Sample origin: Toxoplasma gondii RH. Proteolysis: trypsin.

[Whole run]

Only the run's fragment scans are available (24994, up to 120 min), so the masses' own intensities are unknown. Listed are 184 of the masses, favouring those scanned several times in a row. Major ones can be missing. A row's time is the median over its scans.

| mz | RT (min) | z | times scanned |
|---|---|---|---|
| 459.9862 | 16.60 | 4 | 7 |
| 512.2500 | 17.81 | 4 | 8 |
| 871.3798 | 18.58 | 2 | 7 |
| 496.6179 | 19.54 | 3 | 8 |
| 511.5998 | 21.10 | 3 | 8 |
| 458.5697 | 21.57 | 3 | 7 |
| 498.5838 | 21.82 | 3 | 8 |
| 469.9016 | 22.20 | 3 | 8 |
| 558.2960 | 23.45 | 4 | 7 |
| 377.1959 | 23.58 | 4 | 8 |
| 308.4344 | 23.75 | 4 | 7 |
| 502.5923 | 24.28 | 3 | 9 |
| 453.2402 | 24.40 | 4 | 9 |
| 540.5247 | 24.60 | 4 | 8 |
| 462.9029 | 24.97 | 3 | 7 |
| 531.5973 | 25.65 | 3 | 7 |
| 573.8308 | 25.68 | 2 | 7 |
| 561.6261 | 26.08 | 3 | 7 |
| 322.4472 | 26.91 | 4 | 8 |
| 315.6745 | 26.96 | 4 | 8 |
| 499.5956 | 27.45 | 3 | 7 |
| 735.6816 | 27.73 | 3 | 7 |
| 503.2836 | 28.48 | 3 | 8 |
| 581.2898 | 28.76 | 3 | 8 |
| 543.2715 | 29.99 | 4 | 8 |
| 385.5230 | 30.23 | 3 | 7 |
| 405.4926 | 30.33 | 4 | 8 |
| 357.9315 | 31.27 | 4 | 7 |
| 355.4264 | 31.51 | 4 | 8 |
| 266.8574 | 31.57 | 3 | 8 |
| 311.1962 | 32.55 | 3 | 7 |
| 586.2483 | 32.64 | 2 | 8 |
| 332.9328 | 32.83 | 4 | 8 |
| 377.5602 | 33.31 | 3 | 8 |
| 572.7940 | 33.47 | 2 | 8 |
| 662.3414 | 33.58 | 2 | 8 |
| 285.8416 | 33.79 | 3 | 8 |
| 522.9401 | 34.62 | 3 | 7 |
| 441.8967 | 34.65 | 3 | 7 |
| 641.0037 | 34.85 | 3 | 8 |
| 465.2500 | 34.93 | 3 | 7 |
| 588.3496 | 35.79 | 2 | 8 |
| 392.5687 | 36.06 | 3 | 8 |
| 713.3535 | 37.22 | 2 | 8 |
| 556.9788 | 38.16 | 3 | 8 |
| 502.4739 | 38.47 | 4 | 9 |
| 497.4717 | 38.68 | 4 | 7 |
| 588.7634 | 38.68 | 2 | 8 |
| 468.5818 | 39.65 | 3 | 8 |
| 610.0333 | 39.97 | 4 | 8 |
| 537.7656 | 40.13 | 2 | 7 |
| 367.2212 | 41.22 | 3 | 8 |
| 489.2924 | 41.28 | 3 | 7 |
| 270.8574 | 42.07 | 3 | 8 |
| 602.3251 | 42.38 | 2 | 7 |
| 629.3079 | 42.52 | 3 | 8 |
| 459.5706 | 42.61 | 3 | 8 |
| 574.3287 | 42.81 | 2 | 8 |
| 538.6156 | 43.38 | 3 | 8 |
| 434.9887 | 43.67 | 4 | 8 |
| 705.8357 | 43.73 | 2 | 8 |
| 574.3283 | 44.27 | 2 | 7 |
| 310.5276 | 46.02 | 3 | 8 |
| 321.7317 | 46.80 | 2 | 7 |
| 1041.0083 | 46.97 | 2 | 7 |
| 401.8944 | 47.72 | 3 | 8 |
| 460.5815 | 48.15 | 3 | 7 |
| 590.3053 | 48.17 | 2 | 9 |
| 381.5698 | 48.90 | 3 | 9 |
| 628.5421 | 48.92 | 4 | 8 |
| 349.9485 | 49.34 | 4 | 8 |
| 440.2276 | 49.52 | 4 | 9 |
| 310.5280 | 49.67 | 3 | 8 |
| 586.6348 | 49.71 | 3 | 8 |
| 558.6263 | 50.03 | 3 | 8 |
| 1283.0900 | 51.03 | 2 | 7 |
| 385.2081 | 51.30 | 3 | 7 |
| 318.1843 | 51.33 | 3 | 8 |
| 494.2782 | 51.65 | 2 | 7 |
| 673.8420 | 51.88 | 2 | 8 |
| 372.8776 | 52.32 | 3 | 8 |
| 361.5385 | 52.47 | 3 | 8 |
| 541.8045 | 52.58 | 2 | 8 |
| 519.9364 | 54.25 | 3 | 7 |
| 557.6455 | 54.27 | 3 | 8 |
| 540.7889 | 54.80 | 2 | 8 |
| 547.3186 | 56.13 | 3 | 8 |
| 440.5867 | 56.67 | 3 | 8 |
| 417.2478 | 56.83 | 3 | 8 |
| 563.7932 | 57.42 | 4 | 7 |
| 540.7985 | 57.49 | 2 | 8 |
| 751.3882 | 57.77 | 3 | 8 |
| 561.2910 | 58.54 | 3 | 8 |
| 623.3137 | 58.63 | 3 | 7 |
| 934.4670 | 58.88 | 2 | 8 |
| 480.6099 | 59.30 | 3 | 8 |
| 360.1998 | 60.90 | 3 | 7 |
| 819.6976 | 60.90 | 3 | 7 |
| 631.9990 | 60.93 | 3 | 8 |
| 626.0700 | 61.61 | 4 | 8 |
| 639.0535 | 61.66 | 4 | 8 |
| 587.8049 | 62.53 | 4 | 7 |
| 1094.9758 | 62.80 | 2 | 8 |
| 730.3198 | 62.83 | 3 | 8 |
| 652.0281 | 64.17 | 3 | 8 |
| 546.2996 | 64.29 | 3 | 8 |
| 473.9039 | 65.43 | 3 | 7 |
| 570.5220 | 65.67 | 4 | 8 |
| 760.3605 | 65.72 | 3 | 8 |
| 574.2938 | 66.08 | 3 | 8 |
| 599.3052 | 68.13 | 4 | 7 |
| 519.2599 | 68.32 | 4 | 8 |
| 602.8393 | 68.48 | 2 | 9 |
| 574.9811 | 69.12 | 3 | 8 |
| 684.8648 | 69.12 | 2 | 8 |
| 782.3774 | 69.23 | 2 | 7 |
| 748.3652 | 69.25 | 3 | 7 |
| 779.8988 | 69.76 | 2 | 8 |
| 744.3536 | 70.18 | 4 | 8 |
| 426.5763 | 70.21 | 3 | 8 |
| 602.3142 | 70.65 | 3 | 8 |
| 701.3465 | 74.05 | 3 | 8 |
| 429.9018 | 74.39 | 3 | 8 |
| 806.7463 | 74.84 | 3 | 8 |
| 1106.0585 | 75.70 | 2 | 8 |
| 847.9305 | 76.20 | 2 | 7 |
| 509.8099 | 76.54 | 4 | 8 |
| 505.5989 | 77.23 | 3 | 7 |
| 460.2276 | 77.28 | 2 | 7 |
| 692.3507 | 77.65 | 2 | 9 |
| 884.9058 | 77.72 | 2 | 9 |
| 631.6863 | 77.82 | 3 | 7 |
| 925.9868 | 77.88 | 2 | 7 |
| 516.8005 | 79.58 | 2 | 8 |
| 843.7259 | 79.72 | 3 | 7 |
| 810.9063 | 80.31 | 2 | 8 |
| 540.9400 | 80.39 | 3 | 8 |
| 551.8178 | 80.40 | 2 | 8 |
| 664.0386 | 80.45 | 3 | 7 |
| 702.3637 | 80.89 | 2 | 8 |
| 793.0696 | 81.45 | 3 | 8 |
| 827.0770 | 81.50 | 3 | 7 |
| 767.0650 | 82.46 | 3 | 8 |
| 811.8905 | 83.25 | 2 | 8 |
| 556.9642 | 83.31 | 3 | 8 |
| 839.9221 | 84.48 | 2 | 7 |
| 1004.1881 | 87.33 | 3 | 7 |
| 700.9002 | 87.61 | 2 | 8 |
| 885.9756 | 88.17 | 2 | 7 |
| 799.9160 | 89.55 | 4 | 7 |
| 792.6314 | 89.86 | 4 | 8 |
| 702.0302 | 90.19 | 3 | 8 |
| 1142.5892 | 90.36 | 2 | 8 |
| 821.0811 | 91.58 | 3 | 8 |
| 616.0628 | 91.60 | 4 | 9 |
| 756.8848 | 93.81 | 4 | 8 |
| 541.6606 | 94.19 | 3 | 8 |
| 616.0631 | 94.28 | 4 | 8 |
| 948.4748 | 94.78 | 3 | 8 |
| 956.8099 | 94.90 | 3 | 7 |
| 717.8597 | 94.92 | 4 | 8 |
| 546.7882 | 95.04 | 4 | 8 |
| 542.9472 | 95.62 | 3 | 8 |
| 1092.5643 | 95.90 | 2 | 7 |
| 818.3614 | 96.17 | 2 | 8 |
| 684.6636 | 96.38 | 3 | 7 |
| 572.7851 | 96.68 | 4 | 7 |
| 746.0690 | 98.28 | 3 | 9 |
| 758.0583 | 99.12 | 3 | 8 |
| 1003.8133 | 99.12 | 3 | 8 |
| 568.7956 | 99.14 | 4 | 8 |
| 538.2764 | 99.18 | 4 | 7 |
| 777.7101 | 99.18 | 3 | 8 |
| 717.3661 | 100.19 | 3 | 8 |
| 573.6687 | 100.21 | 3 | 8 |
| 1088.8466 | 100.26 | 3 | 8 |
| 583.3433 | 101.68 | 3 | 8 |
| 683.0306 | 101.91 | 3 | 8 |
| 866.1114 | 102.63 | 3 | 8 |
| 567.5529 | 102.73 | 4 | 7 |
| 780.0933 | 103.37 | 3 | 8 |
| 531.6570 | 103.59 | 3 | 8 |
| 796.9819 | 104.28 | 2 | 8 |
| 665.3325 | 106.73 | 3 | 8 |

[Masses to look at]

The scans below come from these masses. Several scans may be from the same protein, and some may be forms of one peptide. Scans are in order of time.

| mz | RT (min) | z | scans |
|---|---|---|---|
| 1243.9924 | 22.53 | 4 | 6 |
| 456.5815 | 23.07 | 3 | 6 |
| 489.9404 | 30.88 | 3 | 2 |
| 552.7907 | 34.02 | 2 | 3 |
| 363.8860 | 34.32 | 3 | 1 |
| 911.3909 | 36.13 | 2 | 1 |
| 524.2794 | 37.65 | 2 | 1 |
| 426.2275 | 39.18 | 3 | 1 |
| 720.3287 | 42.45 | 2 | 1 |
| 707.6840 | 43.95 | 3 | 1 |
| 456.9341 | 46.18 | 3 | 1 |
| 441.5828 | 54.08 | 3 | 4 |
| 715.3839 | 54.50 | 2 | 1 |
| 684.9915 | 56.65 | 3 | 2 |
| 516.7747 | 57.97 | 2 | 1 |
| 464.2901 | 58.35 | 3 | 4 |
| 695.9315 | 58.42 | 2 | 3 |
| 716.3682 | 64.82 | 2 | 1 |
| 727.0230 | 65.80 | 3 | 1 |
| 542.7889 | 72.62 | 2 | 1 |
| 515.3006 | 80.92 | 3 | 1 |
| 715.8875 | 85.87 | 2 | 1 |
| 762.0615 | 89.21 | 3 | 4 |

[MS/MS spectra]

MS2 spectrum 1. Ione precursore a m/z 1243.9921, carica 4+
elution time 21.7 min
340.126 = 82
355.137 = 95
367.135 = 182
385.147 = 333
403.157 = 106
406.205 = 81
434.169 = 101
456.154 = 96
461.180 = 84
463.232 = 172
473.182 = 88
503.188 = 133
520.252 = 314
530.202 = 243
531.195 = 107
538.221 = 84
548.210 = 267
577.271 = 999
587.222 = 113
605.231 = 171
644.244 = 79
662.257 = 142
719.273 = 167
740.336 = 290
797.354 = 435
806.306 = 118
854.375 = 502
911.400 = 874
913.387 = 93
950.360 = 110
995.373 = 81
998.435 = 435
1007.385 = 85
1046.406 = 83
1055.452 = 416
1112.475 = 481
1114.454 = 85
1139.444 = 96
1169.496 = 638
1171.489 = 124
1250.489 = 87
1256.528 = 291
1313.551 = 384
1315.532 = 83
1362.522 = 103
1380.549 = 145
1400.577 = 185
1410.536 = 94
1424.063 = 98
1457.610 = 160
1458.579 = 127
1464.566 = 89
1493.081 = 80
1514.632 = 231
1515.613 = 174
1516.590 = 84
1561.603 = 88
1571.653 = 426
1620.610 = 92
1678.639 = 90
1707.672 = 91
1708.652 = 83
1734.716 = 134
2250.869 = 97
Assignment: not identified

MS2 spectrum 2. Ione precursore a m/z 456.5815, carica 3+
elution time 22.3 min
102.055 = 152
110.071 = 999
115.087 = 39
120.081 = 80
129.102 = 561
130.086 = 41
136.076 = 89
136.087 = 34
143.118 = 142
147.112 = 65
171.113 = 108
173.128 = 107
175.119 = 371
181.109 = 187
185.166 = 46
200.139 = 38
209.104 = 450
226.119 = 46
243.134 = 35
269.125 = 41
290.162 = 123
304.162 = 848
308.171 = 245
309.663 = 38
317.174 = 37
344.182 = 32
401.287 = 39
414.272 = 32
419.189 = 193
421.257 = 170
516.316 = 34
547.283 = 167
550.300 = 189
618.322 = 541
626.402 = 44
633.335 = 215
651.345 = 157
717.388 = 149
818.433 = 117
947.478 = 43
Assignment: HAVLETVAKDER
How sure: secure
Runners-up: none
Protein: Putative Pb-reticulocyte-binding protein (BN1205_060210, A0A125YNU0)
Identified fragments: 175.119 y1; 304.162 y2; 419.189 y3; 547.283 y4; 618.322 y5; 309.663 y5^2+; 717.388 y6; 818.433 y7; 947.478 y8; 209.104 b2; 308.171 b3; 421.257 b4; 550.300 b5; 651.345 b6; 290.162 b3-H2O; 633.335 b6-H2O; 317.174 b6-H2O^2+; 181.109 a2; 143.118 int AV-CO; 171.113 int AV; 200.139 int AK; 243.134 int LE; 344.182 int LET; 102.055 immonium E; 110.071 immonium H

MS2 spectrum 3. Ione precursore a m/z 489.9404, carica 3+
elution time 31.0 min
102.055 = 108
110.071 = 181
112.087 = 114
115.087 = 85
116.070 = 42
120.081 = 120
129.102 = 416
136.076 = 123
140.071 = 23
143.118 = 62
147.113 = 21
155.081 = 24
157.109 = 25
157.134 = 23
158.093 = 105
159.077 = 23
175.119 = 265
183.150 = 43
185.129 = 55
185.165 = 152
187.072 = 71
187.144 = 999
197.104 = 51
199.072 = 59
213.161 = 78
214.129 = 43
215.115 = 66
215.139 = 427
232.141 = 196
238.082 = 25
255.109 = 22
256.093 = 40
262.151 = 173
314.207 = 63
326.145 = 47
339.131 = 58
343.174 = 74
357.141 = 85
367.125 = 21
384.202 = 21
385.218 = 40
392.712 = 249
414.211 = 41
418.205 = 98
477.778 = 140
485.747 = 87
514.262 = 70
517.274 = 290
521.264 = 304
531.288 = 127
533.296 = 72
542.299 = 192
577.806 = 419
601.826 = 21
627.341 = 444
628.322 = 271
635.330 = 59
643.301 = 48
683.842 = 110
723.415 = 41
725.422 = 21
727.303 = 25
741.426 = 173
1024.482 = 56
Assignment: TLVLAADRPGNQGR
How sure: secure
Runners-up: none
Protein: AP complex subunit beta (BN1205_090420, B9QK09)
Identified fragments: 175.119 y1; 232.141 y2; 628.322 y6; 392.712 y7^2+; 485.747 y9^2+; 521.264 y10^2+; 577.806 y11^2+; 627.341 y12^2+; 215.139 b2; 314.207 b3; 157.109 y1-H2O; 158.093 y1-NH3; 214.129 y2-H2O; 215.115 y2-NH3; 343.174 y3-NH3; 384.202 y7-NH3^2+; 187.144 a2; 155.081 int PG; 157.134 int LA-CO; 159.077 int AD-CO; 185.129 int LA; 185.165 int LV-CO; 187.072 int AD; 213.161 int LV; 414.211 int AADR; 112.087 immonium R-NH3

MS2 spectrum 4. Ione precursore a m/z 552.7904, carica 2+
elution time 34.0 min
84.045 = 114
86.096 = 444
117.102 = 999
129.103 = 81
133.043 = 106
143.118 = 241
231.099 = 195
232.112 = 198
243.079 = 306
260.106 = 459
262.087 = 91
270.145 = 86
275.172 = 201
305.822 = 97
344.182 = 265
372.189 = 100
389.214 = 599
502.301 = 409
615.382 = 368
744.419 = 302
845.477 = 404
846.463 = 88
Assignment: VC(+57.02)TELINGAK
How sure: secure
Runners-up: none
Protein: 40s ribosomal protein S20, putative (BN1205_053570, B6KQG9)
Identified fragments: 275.172 y3; 389.214 y4; 502.301 y5; 615.382 y6; 744.419 y7; 845.477 y8; 260.106 b2; 129.103 y1-H2O; 372.189 y4-NH3; 232.112 a2; 231.099 int TE; 262.087 int C(+57.02)T; 344.182 int TEL; 84.045 immonium E-H2O; 86.096 immonium L/I; 133.043 immonium C(cam)

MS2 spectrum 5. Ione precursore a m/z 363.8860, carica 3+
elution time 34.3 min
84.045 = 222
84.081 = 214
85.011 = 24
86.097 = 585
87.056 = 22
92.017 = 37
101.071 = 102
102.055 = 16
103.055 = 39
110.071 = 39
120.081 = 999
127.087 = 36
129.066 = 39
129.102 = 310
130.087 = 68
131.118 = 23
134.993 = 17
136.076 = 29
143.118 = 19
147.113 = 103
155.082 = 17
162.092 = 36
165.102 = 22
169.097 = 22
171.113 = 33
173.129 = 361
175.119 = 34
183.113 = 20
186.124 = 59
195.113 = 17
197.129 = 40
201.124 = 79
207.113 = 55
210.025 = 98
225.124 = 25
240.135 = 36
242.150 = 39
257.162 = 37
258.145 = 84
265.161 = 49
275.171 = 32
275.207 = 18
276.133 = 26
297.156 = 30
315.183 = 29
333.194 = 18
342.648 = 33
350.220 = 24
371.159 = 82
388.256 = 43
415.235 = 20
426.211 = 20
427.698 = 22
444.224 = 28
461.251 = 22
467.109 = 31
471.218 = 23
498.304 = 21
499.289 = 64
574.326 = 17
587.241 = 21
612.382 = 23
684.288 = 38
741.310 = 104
Assignment: GKFQLQIQK
How sure: secure
Runners-up: none
Protein: Putative Pb-reticulocyte-binding protein (BN1205_060210, A0A125YNU0)
Identified fragments: 147.113 y1; 275.171 y2; 388.256 y3; 186.124 b2; 333.194 b3; 461.251 b4; 129.102 y1-H2O; 130.087 y1-NH3; 257.162 y2-H2O; 258.145 y2-NH3; 498.304 y4-H2O; 499.289 y4-NH3; 169.097 b2-NH3; 315.183 b3-H2O; 444.224 b4-NH3; 242.150 int QL; 276.133 int FQ; 84.045 immonium Q-NH3; 84.081 immonium K-NH3; 86.097 immonium L/I; 101.071 immonium Q; 120.081 immonium F

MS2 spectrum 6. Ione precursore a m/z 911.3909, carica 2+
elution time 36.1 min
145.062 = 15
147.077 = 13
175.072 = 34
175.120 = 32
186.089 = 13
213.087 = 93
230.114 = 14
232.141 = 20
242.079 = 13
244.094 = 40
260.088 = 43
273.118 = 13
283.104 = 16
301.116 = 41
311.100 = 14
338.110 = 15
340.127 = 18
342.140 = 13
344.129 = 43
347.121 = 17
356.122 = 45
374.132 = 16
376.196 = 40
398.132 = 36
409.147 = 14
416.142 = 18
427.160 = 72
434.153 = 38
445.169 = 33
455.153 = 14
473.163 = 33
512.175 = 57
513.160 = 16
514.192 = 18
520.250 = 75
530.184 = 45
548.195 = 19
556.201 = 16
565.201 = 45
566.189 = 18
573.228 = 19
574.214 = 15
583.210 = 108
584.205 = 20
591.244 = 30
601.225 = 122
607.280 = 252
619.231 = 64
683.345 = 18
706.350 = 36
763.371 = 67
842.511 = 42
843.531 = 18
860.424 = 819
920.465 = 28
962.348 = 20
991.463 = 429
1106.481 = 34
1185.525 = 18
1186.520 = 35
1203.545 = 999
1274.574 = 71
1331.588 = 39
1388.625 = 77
Assignment: SSSGDGGAPDMPGVSGSGSGR
How sure: secure
Runners-up: none
Protein: RNA recognition motif 2 domain-containing protein (BN1205_098960, A0A125YGV3)
Identified fragments: 175.120 y1; 232.141 y2; 376.196 y4; 520.250 y6; 607.280 y7; 706.350 y8; 763.371 y9; 860.424 y10; 991.463 y11; 1106.481 y12; 1203.545 y13; 1274.574 y14; 1388.625 y16; 175.072 b2; 434.153 b5; 548.195 b7; 619.231 b8; 962.348 b11; 1185.525 y13-H2O; 1186.520 y13-NH3; 244.094 b3-H2O; 301.116 b4-H2O; 416.142 b5-H2O; 473.163 b6-H2O; 530.184 b7-H2O; 601.225 b8-H2O; 147.077 a2; 145.062 int SG; 186.089 int GGA; 213.087 int PD; 242.079 int SGD-H2O; 260.088 int SGD; 344.129 int PDM; 347.121 int SSGD

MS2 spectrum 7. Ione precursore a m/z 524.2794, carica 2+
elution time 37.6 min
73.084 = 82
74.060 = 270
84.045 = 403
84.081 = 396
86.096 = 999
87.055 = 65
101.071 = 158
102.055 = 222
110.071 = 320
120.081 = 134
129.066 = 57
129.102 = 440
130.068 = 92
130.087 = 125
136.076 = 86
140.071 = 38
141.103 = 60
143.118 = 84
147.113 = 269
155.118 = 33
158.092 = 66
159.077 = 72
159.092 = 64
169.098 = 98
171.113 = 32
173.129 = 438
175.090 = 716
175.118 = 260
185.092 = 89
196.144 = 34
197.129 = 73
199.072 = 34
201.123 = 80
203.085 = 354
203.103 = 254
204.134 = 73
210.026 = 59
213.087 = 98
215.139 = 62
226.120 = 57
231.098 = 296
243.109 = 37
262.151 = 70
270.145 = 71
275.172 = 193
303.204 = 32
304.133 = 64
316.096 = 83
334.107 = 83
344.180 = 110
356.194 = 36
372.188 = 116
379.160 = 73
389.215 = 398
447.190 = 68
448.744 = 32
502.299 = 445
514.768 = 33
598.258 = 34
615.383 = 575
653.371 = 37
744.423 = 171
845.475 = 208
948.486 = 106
Compared with scan 4, the neutral mass is about 57.02 Da lighter. Shared peaks include that scan's y3, y4, y5, y6, y7 and y8. Moved by the same mass: scan 4's b2 to 203.085.
Assignment: VCTELINGAK
How sure: secure
Runners-up: none
Protein: 40s ribosomal protein S20, putative (BN1205_053570, B6KQG9)
Identified fragments: 147.113 y1; 275.172 y3; 389.215 y4; 502.299 y5; 615.383 y6; 744.423 y7; 845.475 y8; 948.486 y9; 203.085 b2; 304.133 b3; 129.102 y1-H2O; 130.087 y1-NH3; 201.123 y2-NH3; 372.188 y4-NH3; 175.090 a2; 101.071 int GA-CO; 129.066 int GA; 203.103 int TE-CO; 213.087 int TE-H2O; 231.098 int TE; 243.109 int NGA; 316.096 int CTE-H2O; 334.107 int CTE; 344.180 int TEL; 356.194 int INGA; 447.190 int CTEL; 74.060 immonium T; 84.045 immonium E-H2O; 84.081 immonium K-NH3; 86.096 immonium L/I; 87.055 immonium N; 102.055 immonium E

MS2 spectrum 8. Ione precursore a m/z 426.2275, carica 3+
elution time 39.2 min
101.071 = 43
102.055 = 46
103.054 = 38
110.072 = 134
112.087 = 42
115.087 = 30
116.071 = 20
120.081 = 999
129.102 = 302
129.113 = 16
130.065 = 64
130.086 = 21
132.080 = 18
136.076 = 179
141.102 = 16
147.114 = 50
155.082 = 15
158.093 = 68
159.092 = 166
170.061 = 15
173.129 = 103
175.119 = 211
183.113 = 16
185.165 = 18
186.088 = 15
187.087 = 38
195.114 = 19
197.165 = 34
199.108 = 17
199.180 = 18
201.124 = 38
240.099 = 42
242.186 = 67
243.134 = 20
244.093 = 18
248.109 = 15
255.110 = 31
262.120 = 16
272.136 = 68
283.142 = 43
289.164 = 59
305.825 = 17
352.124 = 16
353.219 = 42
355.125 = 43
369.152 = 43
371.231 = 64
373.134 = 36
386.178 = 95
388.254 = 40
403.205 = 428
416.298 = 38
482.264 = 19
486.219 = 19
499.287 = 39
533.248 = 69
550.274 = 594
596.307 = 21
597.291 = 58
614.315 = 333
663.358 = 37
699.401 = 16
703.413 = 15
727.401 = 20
Assignment: KLEQDLFNNR
How sure: secure
Runners-up: none
Protein: RNA recognition motif 2 domain-containing protein (BN1205_098960, A0A125YGV3)
Identified fragments: 175.119 y1; 289.164 y2; 403.205 y3; 550.274 y4; 663.358 y5; 242.186 b2; 371.231 b3; 499.287 b4; 614.315 b5; 727.401 b6; 158.093 y1-NH3; 272.136 y2-NH3; 386.178 y3-NH3; 533.248 y4-NH3; 353.219 b3-H2O; 482.264 b4-NH3; 596.307 b5-H2O; 597.291 b5-NH3; 699.401 a6; 243.134 int LE; 244.093 int QD; 262.120 int FN; 355.125 int EQD-H2O; 373.134 int EQD; 486.219 int LEQD; 101.071 immonium Q; 102.055 immonium E; 112.087 immonium R-NH3; 120.081 immonium F; 129.113 immonium R

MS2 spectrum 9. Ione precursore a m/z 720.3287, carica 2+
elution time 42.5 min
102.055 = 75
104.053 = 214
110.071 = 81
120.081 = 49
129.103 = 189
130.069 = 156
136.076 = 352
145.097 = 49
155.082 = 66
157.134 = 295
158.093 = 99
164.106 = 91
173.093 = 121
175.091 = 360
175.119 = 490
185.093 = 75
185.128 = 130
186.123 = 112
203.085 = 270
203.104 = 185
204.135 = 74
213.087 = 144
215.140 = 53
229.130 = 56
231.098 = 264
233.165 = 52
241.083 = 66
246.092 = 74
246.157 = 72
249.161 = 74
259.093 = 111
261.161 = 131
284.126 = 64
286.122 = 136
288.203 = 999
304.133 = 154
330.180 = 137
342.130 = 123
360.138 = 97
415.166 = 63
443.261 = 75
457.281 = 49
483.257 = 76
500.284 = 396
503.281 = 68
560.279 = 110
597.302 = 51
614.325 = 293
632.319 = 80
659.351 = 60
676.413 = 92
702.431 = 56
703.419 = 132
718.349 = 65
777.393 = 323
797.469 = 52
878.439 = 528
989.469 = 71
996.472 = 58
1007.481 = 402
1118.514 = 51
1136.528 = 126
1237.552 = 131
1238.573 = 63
Assignment: MATEETYNPDLR
How sure: secure
Runners-up: none
Protein: AP complex subunit beta (BN1205_090420, B9QK09)
Identified fragments: 175.119 y1; 288.203 y2; 500.284 y4; 614.325 y5; 777.393 y6; 878.439 y7; 1007.481 y8; 1136.528 y9; 203.085 b2; 304.133 b3; 158.093 y1-NH3; 483.257 y4-NH3; 597.302 y5-NH3; 989.469 y8-H2O; 1118.514 y9-H2O; 286.122 b3-H2O; 415.166 b4-H2O; 175.091 a2; 145.097 int AT-CO; 155.082 int AT-H2O; 173.093 int AT; 185.093 int PD-CO; 203.104 int TE-CO; 213.087 int PD; 231.098 int TE; 241.083 int EE-H2O; 259.093 int EE; 342.130 int TEE-H2O; 360.138 int TEE; 102.055 immonium E; 104.053 immonium M; 136.076 immonium Y

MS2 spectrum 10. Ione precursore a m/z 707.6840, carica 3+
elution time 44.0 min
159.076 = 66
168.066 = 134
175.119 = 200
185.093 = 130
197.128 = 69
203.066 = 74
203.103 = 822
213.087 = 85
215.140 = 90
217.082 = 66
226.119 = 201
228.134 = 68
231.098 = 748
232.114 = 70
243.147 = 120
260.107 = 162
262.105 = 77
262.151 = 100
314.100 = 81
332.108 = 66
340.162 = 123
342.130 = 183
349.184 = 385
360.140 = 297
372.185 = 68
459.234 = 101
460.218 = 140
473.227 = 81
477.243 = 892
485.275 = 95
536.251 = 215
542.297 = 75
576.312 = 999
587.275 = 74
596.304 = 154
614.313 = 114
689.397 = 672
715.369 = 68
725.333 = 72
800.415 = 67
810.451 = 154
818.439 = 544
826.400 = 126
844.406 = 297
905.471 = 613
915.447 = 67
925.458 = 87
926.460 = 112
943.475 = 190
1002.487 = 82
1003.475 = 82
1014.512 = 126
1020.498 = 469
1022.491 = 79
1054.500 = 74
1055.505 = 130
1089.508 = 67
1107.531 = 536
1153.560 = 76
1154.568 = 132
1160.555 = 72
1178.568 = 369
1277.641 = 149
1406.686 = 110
Assignment: TEELNKEVASNSELVQSSR picked at isotope +1
How sure: probable
Runners-up: none
Identified fragments: 175.119 y1; 262.151 y2; 349.184 y3; 477.243 y4; 576.312 y5; 689.397 y6; 818.439 y7; 905.471 y8; 231.098 b2; 360.140 b3; 473.227 b4; 715.369 b6; 844.406 b7; 943.475 b8; 1014.512 b9; 459.234 y4-H2O; 460.218 y4-NH3; 1002.487 y9-NH3; 1160.555 y11-NH3; 213.087 b2-H2O; 342.130 b3-H2O; 826.400 b7-H2O; 925.458 b8-H2O; 203.103 a2; 159.076 int AS; 217.082 int SE; 228.134 int LN; 243.147 int NK; 485.275 int ELNK; 926.460 b8-H2O isotope

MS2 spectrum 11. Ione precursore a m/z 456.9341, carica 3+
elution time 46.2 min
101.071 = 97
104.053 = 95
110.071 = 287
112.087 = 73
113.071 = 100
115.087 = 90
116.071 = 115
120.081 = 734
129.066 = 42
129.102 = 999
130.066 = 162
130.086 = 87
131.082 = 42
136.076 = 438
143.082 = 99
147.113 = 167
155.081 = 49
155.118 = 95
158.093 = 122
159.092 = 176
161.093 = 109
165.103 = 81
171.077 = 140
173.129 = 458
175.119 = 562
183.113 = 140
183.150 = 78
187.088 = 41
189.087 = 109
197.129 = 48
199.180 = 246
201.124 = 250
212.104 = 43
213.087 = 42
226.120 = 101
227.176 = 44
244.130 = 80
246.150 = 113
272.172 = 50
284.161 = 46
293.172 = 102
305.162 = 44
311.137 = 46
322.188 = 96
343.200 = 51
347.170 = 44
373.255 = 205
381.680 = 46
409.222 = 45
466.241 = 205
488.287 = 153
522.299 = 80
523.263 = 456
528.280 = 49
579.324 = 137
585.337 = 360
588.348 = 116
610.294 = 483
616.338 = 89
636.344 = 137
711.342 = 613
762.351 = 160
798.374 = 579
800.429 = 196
Assignment: LLDKVTNPDVVR
How sure: secure
Runners-up: none
Protein: AP complex subunit beta (BN1205_090420, B9QK09)
Identified fragments: 175.119 y1; 373.255 y3; 488.287 y4; 585.337 y5; 293.172 y5^2+; 800.429 y7; 343.200 y9^3+; 227.176 b2; 158.093 y1-NH3; 199.180 a2; 112.087 immonium R-NH3

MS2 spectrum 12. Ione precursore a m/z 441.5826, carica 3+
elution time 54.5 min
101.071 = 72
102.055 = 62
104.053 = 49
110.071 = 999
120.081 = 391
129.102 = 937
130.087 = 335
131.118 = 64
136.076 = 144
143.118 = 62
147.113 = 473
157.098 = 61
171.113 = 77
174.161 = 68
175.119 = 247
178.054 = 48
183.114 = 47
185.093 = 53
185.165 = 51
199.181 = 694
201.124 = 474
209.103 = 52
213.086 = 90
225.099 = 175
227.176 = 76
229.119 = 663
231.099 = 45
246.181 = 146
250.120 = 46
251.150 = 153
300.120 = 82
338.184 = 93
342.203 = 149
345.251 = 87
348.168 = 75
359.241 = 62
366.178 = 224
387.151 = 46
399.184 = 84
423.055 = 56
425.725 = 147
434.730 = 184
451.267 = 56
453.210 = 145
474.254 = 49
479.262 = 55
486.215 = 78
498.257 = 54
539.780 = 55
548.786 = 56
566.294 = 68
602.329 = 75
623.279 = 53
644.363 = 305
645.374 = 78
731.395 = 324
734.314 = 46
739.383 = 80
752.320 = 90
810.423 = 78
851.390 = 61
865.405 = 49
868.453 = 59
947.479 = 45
Assignment: LIDLHSPSDVVK
How sure: secure
Runners-up: none
Protein: 40s ribosomal protein S20, putative (BN1205_053570, B6KQG9)
Identified fragments: 147.113 y1; 246.181 y2; 345.251 y3; 644.363 y6; 731.395 y7; 868.453 y8; 434.730 y8^2+; 548.786 y10^2+; 227.176 b2; 342.203 b3; 129.102 y1-H2O; 130.087 y1-NH3; 425.725 y8-H2O^2+; 539.780 y10-H2O^2+; 199.181 a2; 157.098 int SP-CO; 185.093 int SP; 201.124 int ID-CO; 225.099 int HS; 229.119 int ID; 251.150 int LH; 300.120 int PSD; 338.184 int LHS; 366.178 int DLH; 387.151 int SPSD; 453.210 int DLHS; 479.262 int IDLH; 498.257 int PSDVV; 110.071 immonium H

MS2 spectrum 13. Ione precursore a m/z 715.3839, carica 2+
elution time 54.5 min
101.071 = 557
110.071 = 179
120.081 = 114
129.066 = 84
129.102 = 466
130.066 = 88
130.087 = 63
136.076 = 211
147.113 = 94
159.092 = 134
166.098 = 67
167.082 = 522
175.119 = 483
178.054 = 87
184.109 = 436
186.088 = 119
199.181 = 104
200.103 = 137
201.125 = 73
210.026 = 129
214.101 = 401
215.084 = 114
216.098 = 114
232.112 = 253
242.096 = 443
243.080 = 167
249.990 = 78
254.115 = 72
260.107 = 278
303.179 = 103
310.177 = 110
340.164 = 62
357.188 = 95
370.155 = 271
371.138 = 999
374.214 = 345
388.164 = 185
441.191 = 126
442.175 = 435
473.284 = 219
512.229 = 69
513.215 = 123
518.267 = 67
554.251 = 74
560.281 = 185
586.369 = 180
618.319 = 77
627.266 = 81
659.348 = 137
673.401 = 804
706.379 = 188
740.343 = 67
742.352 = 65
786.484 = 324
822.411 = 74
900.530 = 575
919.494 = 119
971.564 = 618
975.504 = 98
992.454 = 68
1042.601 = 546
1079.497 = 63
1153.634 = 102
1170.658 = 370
Assignment: QMQAANISLVAQR
How sure: secure
Runners-up: none
Protein: AP complex subunit beta (BN1205_090420, B9QK09)
Identified fragments: 175.119 y1; 303.179 y2; 374.214 y3; 473.284 y4; 586.369 y5; 673.401 y6; 786.484 y7; 900.530 y8; 971.564 y9; 1042.601 y10; 1170.658 y11; 260.107 b2; 388.164 b3; 357.188 y3-NH3; 1153.634 y11-NH3; 242.096 b2-H2O; 243.080 b2-NH3; 370.155 b3-H2O; 371.138 b3-NH3; 441.191 b4-H2O; 442.175 b4-NH3; 512.229 b5-H2O; 513.215 b5-NH3; 740.343 b7-NH3; 101.071 a1; 232.112 a2; 706.379 parent-H2O^2+; 186.088 int AN; 200.103 int QA; 201.125 int IS

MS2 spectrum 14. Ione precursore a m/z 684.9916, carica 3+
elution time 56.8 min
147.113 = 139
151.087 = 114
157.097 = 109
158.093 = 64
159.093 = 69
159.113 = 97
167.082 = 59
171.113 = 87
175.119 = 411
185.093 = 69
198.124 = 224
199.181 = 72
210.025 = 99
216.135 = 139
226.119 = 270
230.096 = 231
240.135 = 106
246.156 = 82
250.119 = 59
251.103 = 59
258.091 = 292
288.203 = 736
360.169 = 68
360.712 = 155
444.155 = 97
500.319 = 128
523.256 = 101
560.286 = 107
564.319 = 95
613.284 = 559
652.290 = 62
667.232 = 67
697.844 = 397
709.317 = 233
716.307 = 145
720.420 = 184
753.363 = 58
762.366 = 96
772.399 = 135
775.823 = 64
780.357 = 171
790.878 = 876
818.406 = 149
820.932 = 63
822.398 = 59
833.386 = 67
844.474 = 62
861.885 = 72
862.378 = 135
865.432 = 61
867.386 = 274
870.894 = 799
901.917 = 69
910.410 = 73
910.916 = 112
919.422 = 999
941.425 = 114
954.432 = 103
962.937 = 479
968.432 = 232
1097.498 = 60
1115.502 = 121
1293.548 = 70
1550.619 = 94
Assignment: KSPC(+57.02)GEGTNTWDRFELR
How sure: secure
Runners-up: none
Protein: 40s ribosomal protein S20, putative (BN1205_053570, B6KQG9)
Identified fragments: 175.119 y1; 288.203 y2; 564.319 y4; 720.420 y5; 360.712 y5^2+; 697.844 y11^2+; 762.366 y12^2+; 790.878 y13^2+; 870.894 y14^2+; 919.422 y15^2+; 613.284 y15^3+; 962.937 y16^2+; 216.135 b2; 157.097 b3^2+; 716.307 b7; 158.093 y1-NH3; 753.363 y12-H2O^2+; 861.885 y14-H2O^2+; 862.378 y14-NH3^2+; 910.410 y15-H2O^2+; 910.916 y15-NH3^2+; 954.432 y16-NH3^2+; 198.124 b2-H2O; 167.082 int SP-H2O; 185.093 int SP; 230.096 int PC(+57.02)-CO; 258.091 int PC(+57.02); 444.155 int PC(+57.02)GE; 159.093 immonium W
Likely also present: EKEDDVPQFTSAGENFDK/3 at m/z 685.98, with 147.113 y1; 523.256 y4; 709.317 y6; 780.357 y7; 867.386 y8; 941.425 b8; 968.432 y9; 1115.502 y10

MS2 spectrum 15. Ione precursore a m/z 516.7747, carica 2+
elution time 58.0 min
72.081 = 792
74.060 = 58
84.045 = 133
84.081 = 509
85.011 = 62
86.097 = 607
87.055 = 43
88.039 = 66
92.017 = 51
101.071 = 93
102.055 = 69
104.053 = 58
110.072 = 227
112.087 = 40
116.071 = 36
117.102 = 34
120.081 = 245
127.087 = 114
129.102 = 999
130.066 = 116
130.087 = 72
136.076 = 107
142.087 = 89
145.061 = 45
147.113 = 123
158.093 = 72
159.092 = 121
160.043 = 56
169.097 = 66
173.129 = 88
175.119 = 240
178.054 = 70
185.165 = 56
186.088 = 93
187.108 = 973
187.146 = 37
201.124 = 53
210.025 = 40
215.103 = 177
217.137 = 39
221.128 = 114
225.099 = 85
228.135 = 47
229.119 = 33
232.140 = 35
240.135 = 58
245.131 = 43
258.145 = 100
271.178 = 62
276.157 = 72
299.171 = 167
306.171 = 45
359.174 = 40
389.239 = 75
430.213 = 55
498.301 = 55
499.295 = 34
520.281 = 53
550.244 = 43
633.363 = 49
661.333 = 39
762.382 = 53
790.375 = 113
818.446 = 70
Assignment: DVANLMIEK
How sure: secure
Runners-up: none
Protein: Putative Pb-reticulocyte-binding protein (BN1205_060210, A0A125YNU0)
Identified fragments: 147.113 y1; 276.157 y2; 389.239 y3; 520.281 y4; 633.363 y5; 818.446 y7; 215.103 b2; 129.102 y1-H2O; 130.087 y1-NH3; 88.039 a1; 187.108 a2; 258.145 a3; 299.171 int ANL; 359.174 int NLM; 430.213 int ANLM; 72.081 immonium V; 84.045 immonium E-H2O; 84.081 immonium K-NH3; 86.097 immonium L/I; 87.055 immonium N; 102.055 immonium E; 104.053 immonium M

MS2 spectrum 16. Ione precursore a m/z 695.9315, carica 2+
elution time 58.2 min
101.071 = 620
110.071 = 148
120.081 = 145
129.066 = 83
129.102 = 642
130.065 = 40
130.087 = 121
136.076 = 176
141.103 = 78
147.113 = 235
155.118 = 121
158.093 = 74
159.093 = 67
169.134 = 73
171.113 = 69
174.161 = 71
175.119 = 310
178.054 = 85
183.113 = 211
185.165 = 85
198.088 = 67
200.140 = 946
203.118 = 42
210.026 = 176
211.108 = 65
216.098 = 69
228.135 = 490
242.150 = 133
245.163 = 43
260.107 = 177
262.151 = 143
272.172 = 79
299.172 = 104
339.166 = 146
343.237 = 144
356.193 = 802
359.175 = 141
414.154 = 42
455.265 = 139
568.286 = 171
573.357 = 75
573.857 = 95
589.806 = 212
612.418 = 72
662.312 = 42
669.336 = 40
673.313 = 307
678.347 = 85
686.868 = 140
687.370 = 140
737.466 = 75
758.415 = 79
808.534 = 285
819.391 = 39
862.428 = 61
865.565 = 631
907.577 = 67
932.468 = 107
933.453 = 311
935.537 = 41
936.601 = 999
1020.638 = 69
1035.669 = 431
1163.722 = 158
Assignment: NLQVAGPVRLPVK
How sure: secure
Runners-up: none
Protein: 40s ribosomal protein S20, putative (BN1205_053570, B6KQG9)
Identified fragments: 147.113 y1; 343.237 y3; 612.418 y5; 808.534 y7; 865.565 y8; 936.601 y9; 1035.669 y10; 1163.722 y11; 228.135 b2; 356.193 b3; 455.265 b4; 935.537 b9; 129.102 y1-H2O; 130.087 y1-NH3; 573.857 y11-NH3^2+; 211.108 b2-NH3; 339.166 b3-NH3; 200.140 a2; 129.066 int AG; 171.113 int VA; 242.150 int LQ; 299.172 int QVA; 101.071 immonium Q

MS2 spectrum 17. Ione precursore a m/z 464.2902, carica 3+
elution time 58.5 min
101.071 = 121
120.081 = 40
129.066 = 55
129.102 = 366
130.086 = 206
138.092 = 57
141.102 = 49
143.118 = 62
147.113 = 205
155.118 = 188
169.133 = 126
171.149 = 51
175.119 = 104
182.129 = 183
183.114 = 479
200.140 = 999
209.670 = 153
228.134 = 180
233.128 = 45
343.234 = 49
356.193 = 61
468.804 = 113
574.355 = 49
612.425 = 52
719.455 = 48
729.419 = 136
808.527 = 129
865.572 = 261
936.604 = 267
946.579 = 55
The same neutral mass as scan 16, in a different charge state and at about the same time. The peaks in common include that scan's b2, b3, y1, y3, y5, y8 and y9.
Assignment: NLQVAGPVRLPVK
How sure: secure
Runners-up: none
Protein: 40s ribosomal protein S20, putative (BN1205_053570, B6KQG9)
Identified fragments: 147.113 y1; 343.234 y3; 612.425 y5; 865.572 y8; 936.604 y9; 468.804 y9^2+; 228.134 b2; 356.193 b3; 129.102 y1-H2O; 130.086 y1-NH3; 200.140 a2; 129.066 int AG; 101.071 immonium Q

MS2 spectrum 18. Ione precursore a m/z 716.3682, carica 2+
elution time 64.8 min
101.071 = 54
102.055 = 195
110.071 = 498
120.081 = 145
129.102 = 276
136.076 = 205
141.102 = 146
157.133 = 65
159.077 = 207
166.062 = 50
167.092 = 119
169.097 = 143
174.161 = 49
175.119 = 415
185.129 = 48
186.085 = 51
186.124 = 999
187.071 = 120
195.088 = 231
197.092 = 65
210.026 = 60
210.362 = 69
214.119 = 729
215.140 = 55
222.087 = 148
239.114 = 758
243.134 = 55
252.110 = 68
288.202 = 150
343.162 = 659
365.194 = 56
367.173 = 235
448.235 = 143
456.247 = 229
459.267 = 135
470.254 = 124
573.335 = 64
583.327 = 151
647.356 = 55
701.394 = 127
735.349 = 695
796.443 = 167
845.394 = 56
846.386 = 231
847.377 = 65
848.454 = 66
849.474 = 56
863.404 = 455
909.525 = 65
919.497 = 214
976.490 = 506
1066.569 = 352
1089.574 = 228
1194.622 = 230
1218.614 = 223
Assignment: NVELLQGTEC(+57.02)LR
How sure: secure
Runners-up: none
Protein: RNA recognition motif 2 domain-containing protein (BN1205_098960, A0A125YGV3)
Identified fragments: 175.119 y1; 288.202 y2; 448.235 y3; 735.349 y6; 863.404 y7; 976.490 y8; 1089.574 y9; 1218.614 y10; 214.119 b2; 343.162 b3; 456.247 b4; 845.394 y7-H2O; 846.386 y7-NH3; 197.092 b2-NH3; 186.124 a2; 159.077 int GT; 215.140 int EL-CO; 243.134 int EL; 101.071 immonium Q; 102.055 immonium E
Likely also present: THQFAFLEVNAR/2 at m/z 716.87, with 239.114 b2; 367.173 b3; 459.267 y4; 701.394 y6; 919.497 y8; 1066.569 y9; 1194.622 y10

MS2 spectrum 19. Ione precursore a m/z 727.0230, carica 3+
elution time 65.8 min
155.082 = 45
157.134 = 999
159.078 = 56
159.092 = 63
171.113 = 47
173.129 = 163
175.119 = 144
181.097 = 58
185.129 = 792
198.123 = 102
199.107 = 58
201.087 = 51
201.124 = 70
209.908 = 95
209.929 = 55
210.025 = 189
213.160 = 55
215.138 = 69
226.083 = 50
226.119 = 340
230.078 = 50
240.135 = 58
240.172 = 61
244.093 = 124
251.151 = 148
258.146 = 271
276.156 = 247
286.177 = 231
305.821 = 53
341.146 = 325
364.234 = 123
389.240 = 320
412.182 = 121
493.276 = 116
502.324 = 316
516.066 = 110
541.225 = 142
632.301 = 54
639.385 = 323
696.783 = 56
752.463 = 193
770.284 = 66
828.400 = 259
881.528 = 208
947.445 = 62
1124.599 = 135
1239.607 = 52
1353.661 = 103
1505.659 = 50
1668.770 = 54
Assignment: ALTPQDAENDNEELHLIEK
How sure: secure
Runners-up: none
Protein: SnoRNA binding domain-containing protein (BN1205_103810, B9QJN0)
Identified fragments: 276.156 y2; 389.240 y3; 502.324 y4; 639.385 y5; 752.463 y6; 1124.599 y9; 1239.607 y10; 1353.661 y11; 1668.770 y14; 947.445 y16^2+; 185.129 b2; 286.177 b3; 258.146 y2-H2O; 493.276 b5-H2O; 157.134 a2; 171.113 int TP-CO; 181.097 int TP-H2O; 198.123 int PQ-CO; 199.107 int TP; 201.087 int AE; 215.138 int LT; 226.119 int PQ; 230.078 int ND; 244.093 int QD; 251.151 int LH; 341.146 int PQD; 364.234 int LHL; 412.182 int PQDA; 541.225 int PQDAE

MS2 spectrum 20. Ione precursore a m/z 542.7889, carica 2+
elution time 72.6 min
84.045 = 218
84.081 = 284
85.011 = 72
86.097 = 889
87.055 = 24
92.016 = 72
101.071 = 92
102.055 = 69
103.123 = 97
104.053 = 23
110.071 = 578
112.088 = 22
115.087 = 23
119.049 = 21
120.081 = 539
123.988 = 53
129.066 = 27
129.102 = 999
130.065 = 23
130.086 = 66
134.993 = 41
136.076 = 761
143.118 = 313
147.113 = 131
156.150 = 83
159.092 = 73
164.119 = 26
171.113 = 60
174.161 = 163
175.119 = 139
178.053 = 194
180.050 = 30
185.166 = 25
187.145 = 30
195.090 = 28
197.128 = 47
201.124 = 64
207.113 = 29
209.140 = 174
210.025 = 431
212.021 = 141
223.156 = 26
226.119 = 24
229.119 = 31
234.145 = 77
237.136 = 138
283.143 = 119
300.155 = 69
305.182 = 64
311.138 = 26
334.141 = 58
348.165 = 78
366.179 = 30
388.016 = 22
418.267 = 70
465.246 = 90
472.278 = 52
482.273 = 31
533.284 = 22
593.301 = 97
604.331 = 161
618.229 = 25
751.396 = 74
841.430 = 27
Assignment: GLYFADLASK
How sure: secure
Runners-up: none
Protein: Poly [ADP-ribose] polymerase (BN1205_018125, A0A125YPM3)
Identified fragments: 147.113 y1; 234.145 y2; 305.182 y3; 418.267 y4; 604.331 y6; 751.396 y7; 171.113 b2; 129.102 y1-H2O; 130.086 y1-NH3; 143.118 a2; 300.155 int ADL; 334.141 int FAD; 84.081 immonium K-NH3; 86.097 immonium L/I; 120.081 immonium F; 136.076 immonium Y

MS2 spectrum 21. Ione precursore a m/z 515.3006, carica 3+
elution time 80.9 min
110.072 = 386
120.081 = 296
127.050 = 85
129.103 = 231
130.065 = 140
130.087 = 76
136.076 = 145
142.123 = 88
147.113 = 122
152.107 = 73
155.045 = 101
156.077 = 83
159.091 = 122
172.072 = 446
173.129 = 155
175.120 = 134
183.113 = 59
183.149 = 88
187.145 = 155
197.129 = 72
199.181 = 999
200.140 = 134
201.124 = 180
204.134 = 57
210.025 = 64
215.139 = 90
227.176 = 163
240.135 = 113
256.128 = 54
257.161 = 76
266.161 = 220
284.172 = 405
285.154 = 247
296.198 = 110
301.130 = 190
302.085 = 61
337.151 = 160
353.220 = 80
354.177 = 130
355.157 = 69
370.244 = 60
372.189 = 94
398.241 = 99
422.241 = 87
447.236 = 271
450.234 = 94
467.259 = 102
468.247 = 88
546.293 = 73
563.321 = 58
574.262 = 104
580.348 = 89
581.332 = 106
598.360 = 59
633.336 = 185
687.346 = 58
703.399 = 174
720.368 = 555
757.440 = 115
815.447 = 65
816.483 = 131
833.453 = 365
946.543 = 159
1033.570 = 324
Assignment: LIGNISLLSSVYHK
How sure: secure
Runners-up: none
Protein: AP complex subunit beta (BN1205_090420, B9QK09)
Identified fragments: 147.113 y1; 284.172 y2; 447.236 y3; 633.336 y5; 720.368 y6; 833.453 y7; 946.543 y8; 1033.570 y9; 227.176 b2; 398.241 b4; 598.360 b6; 129.103 y1-H2O; 130.087 y1-NH3; 266.161 y2-H2O; 815.447 y7-H2O; 580.348 b6-H2O; 581.332 b6-NH3; 199.181 a2; 370.244 a4; 172.072 int GN; 173.129 int IS-CO; 183.113 int IS-H2O; 201.124 int IS; 301.130 int YH; 372.189 int GNIS; 110.072 immonium H; 136.076 immonium Y

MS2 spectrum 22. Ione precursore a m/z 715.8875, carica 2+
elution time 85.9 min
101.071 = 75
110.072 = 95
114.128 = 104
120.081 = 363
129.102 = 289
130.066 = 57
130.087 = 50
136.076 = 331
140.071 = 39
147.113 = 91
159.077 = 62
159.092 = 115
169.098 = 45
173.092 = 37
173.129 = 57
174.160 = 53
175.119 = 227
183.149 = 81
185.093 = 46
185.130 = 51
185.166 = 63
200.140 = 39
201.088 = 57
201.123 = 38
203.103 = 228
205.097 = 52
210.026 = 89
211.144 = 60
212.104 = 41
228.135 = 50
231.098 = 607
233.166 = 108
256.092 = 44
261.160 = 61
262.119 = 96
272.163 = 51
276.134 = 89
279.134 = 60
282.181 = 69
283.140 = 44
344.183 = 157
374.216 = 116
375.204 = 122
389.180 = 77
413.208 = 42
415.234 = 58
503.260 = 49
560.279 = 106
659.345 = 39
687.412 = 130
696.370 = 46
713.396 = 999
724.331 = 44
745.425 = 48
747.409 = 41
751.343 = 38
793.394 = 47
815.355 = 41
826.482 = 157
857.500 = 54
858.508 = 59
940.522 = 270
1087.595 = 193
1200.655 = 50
Assignment: TELFNLPIEAQR
How sure: secure
Runners-up: none
Protein: Poly [ADP-ribose] polymerase (BN1205_018125, A0A125YPM3)
Identified fragments: 175.119 y1; 374.216 y3; 503.260 y4; 713.396 y6; 826.482 y7; 940.522 y8; 1087.595 y9; 231.098 b2; 344.183 b3; 696.370 y6-NH3; 203.103 a2; 173.092 int EA-CO; 183.149 int LP-CO; 200.140 int NL-CO; 201.088 int EA; 211.144 int LP; 228.135 int NL; 233.166 int LF-CO; 261.160 int LF; 262.119 int FN; 375.204 int LFN; 101.071 immonium Q; 120.081 immonium F

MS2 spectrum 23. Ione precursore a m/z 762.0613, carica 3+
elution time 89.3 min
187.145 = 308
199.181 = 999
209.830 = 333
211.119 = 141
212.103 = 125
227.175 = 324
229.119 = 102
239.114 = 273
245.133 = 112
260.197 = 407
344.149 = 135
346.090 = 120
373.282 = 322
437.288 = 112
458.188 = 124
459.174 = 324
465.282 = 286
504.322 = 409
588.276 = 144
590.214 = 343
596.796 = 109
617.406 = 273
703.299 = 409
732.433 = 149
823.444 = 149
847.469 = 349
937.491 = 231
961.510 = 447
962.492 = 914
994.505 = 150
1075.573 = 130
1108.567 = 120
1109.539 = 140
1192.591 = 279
Assignment: no peptide assigned

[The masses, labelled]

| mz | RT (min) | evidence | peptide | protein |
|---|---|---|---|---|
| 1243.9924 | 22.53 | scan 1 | unknown | - |
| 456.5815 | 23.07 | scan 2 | HAVLETVAKDER | Putative Pb-reticulocyte-binding protein (A0A125YNU0) |
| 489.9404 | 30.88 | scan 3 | TLVLAADRPGNQGR | AP complex subunit beta (B9QK09) |
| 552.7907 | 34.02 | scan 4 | VC(+57.02)TELINGAK | 40s ribosomal protein S20, putative (B6KQG9) |
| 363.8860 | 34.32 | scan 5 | GKFQLQIQK | Putative Pb-reticulocyte-binding protein (A0A125YNU0) |
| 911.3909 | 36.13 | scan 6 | SSSGDGGAPDMPGVSGSGSGR | RNA recognition motif 2 domain-containing protein (A0A125YGV3) |
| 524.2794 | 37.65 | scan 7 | VCTELINGAK | 40s ribosomal protein S20, putative (B6KQG9) |
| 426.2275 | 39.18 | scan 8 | KLEQDLFNNR | RNA recognition motif 2 domain-containing protein (A0A125YGV3) |
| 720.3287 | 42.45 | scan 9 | MATEETYNPDLR | AP complex subunit beta (B9QK09) |
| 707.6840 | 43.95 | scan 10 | TEELNKEVASNSELVQSSR picked at isotope +1 | - |
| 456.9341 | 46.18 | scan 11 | LLDKVTNPDVVR | AP complex subunit beta (B9QK09) |
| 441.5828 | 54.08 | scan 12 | LIDLHSPSDVVK | 40s ribosomal protein S20, putative (B6KQG9) |
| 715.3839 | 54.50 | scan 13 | QMQAANISLVAQR | AP complex subunit beta (B9QK09) |
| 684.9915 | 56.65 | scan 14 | KSPC(+57.02)GEGTNTWDRFELR | 40s ribosomal protein S20, putative (B6KQG9) |
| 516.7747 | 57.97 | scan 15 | DVANLMIEK | Putative Pb-reticulocyte-binding protein (A0A125YNU0) |
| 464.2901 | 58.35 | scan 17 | NLQVAGPVRLPVK | 40s ribosomal protein S20, putative (B6KQG9) |
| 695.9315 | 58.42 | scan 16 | NLQVAGPVRLPVK | 40s ribosomal protein S20, putative (B6KQG9) |
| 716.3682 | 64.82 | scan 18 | NVELLQGTEC(+57.02)LR | RNA recognition motif 2 domain-containing protein (A0A125YGV3) |
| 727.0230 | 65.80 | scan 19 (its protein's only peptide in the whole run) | ALTPQDAENDNEELHLIEK | SnoRNA binding domain-containing protein (B9QJN0) (rests on one peptide) |
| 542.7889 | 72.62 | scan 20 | GLYFADLASK | Poly [ADP-ribose] polymerase (A0A125YPM3) |
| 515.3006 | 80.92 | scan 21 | LIGNISLLSSVYHK | AP complex subunit beta (B9QK09) |
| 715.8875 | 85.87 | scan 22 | TELFNLPIEAQR | Poly [ADP-ribose] polymerase (A0A125YPM3) |
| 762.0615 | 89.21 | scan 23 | unknown | - |

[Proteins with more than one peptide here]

- Scans 2, 5 and 15: 3 peptides of Putative Pb-reticulocyte-binding protein (BN1205_060210, A0A125YNU0). These scans cover residues 193-204, 318-326 and 550-558 of its 645 residues.
- Scans 3, 9, 11, 13 and 21: 5 peptides of AP complex subunit beta (BN1205_090420, B9QK09). These scans cover residues 269-280, 511-522, 565-578, 688-701 and 850-862 of its 924 residues.
- Scans 4, 7, 12, 14, 16 and 17: 4 peptides of 40s ribosomal protein S20, putative (BN1205_053570, B6KQG9). These scans cover residues 149-158, 161-173, 181-197 and 202-213 of its 233 residues.
- Scans 6, 8 and 18: 3 peptides of RNA recognition motif 2 domain-containing protein (BN1205_098960, A0A125YGV3). These scans cover residues 37-48, 365-374 and 824-844 of its 903 residues.
- Scans 20 and 22: 2 peptides of Poly [ADP-ribose] polymerase (BN1205_018125, A0A125YPM3). These scans cover residues 224-235 and 867-876 of its 1012 residues.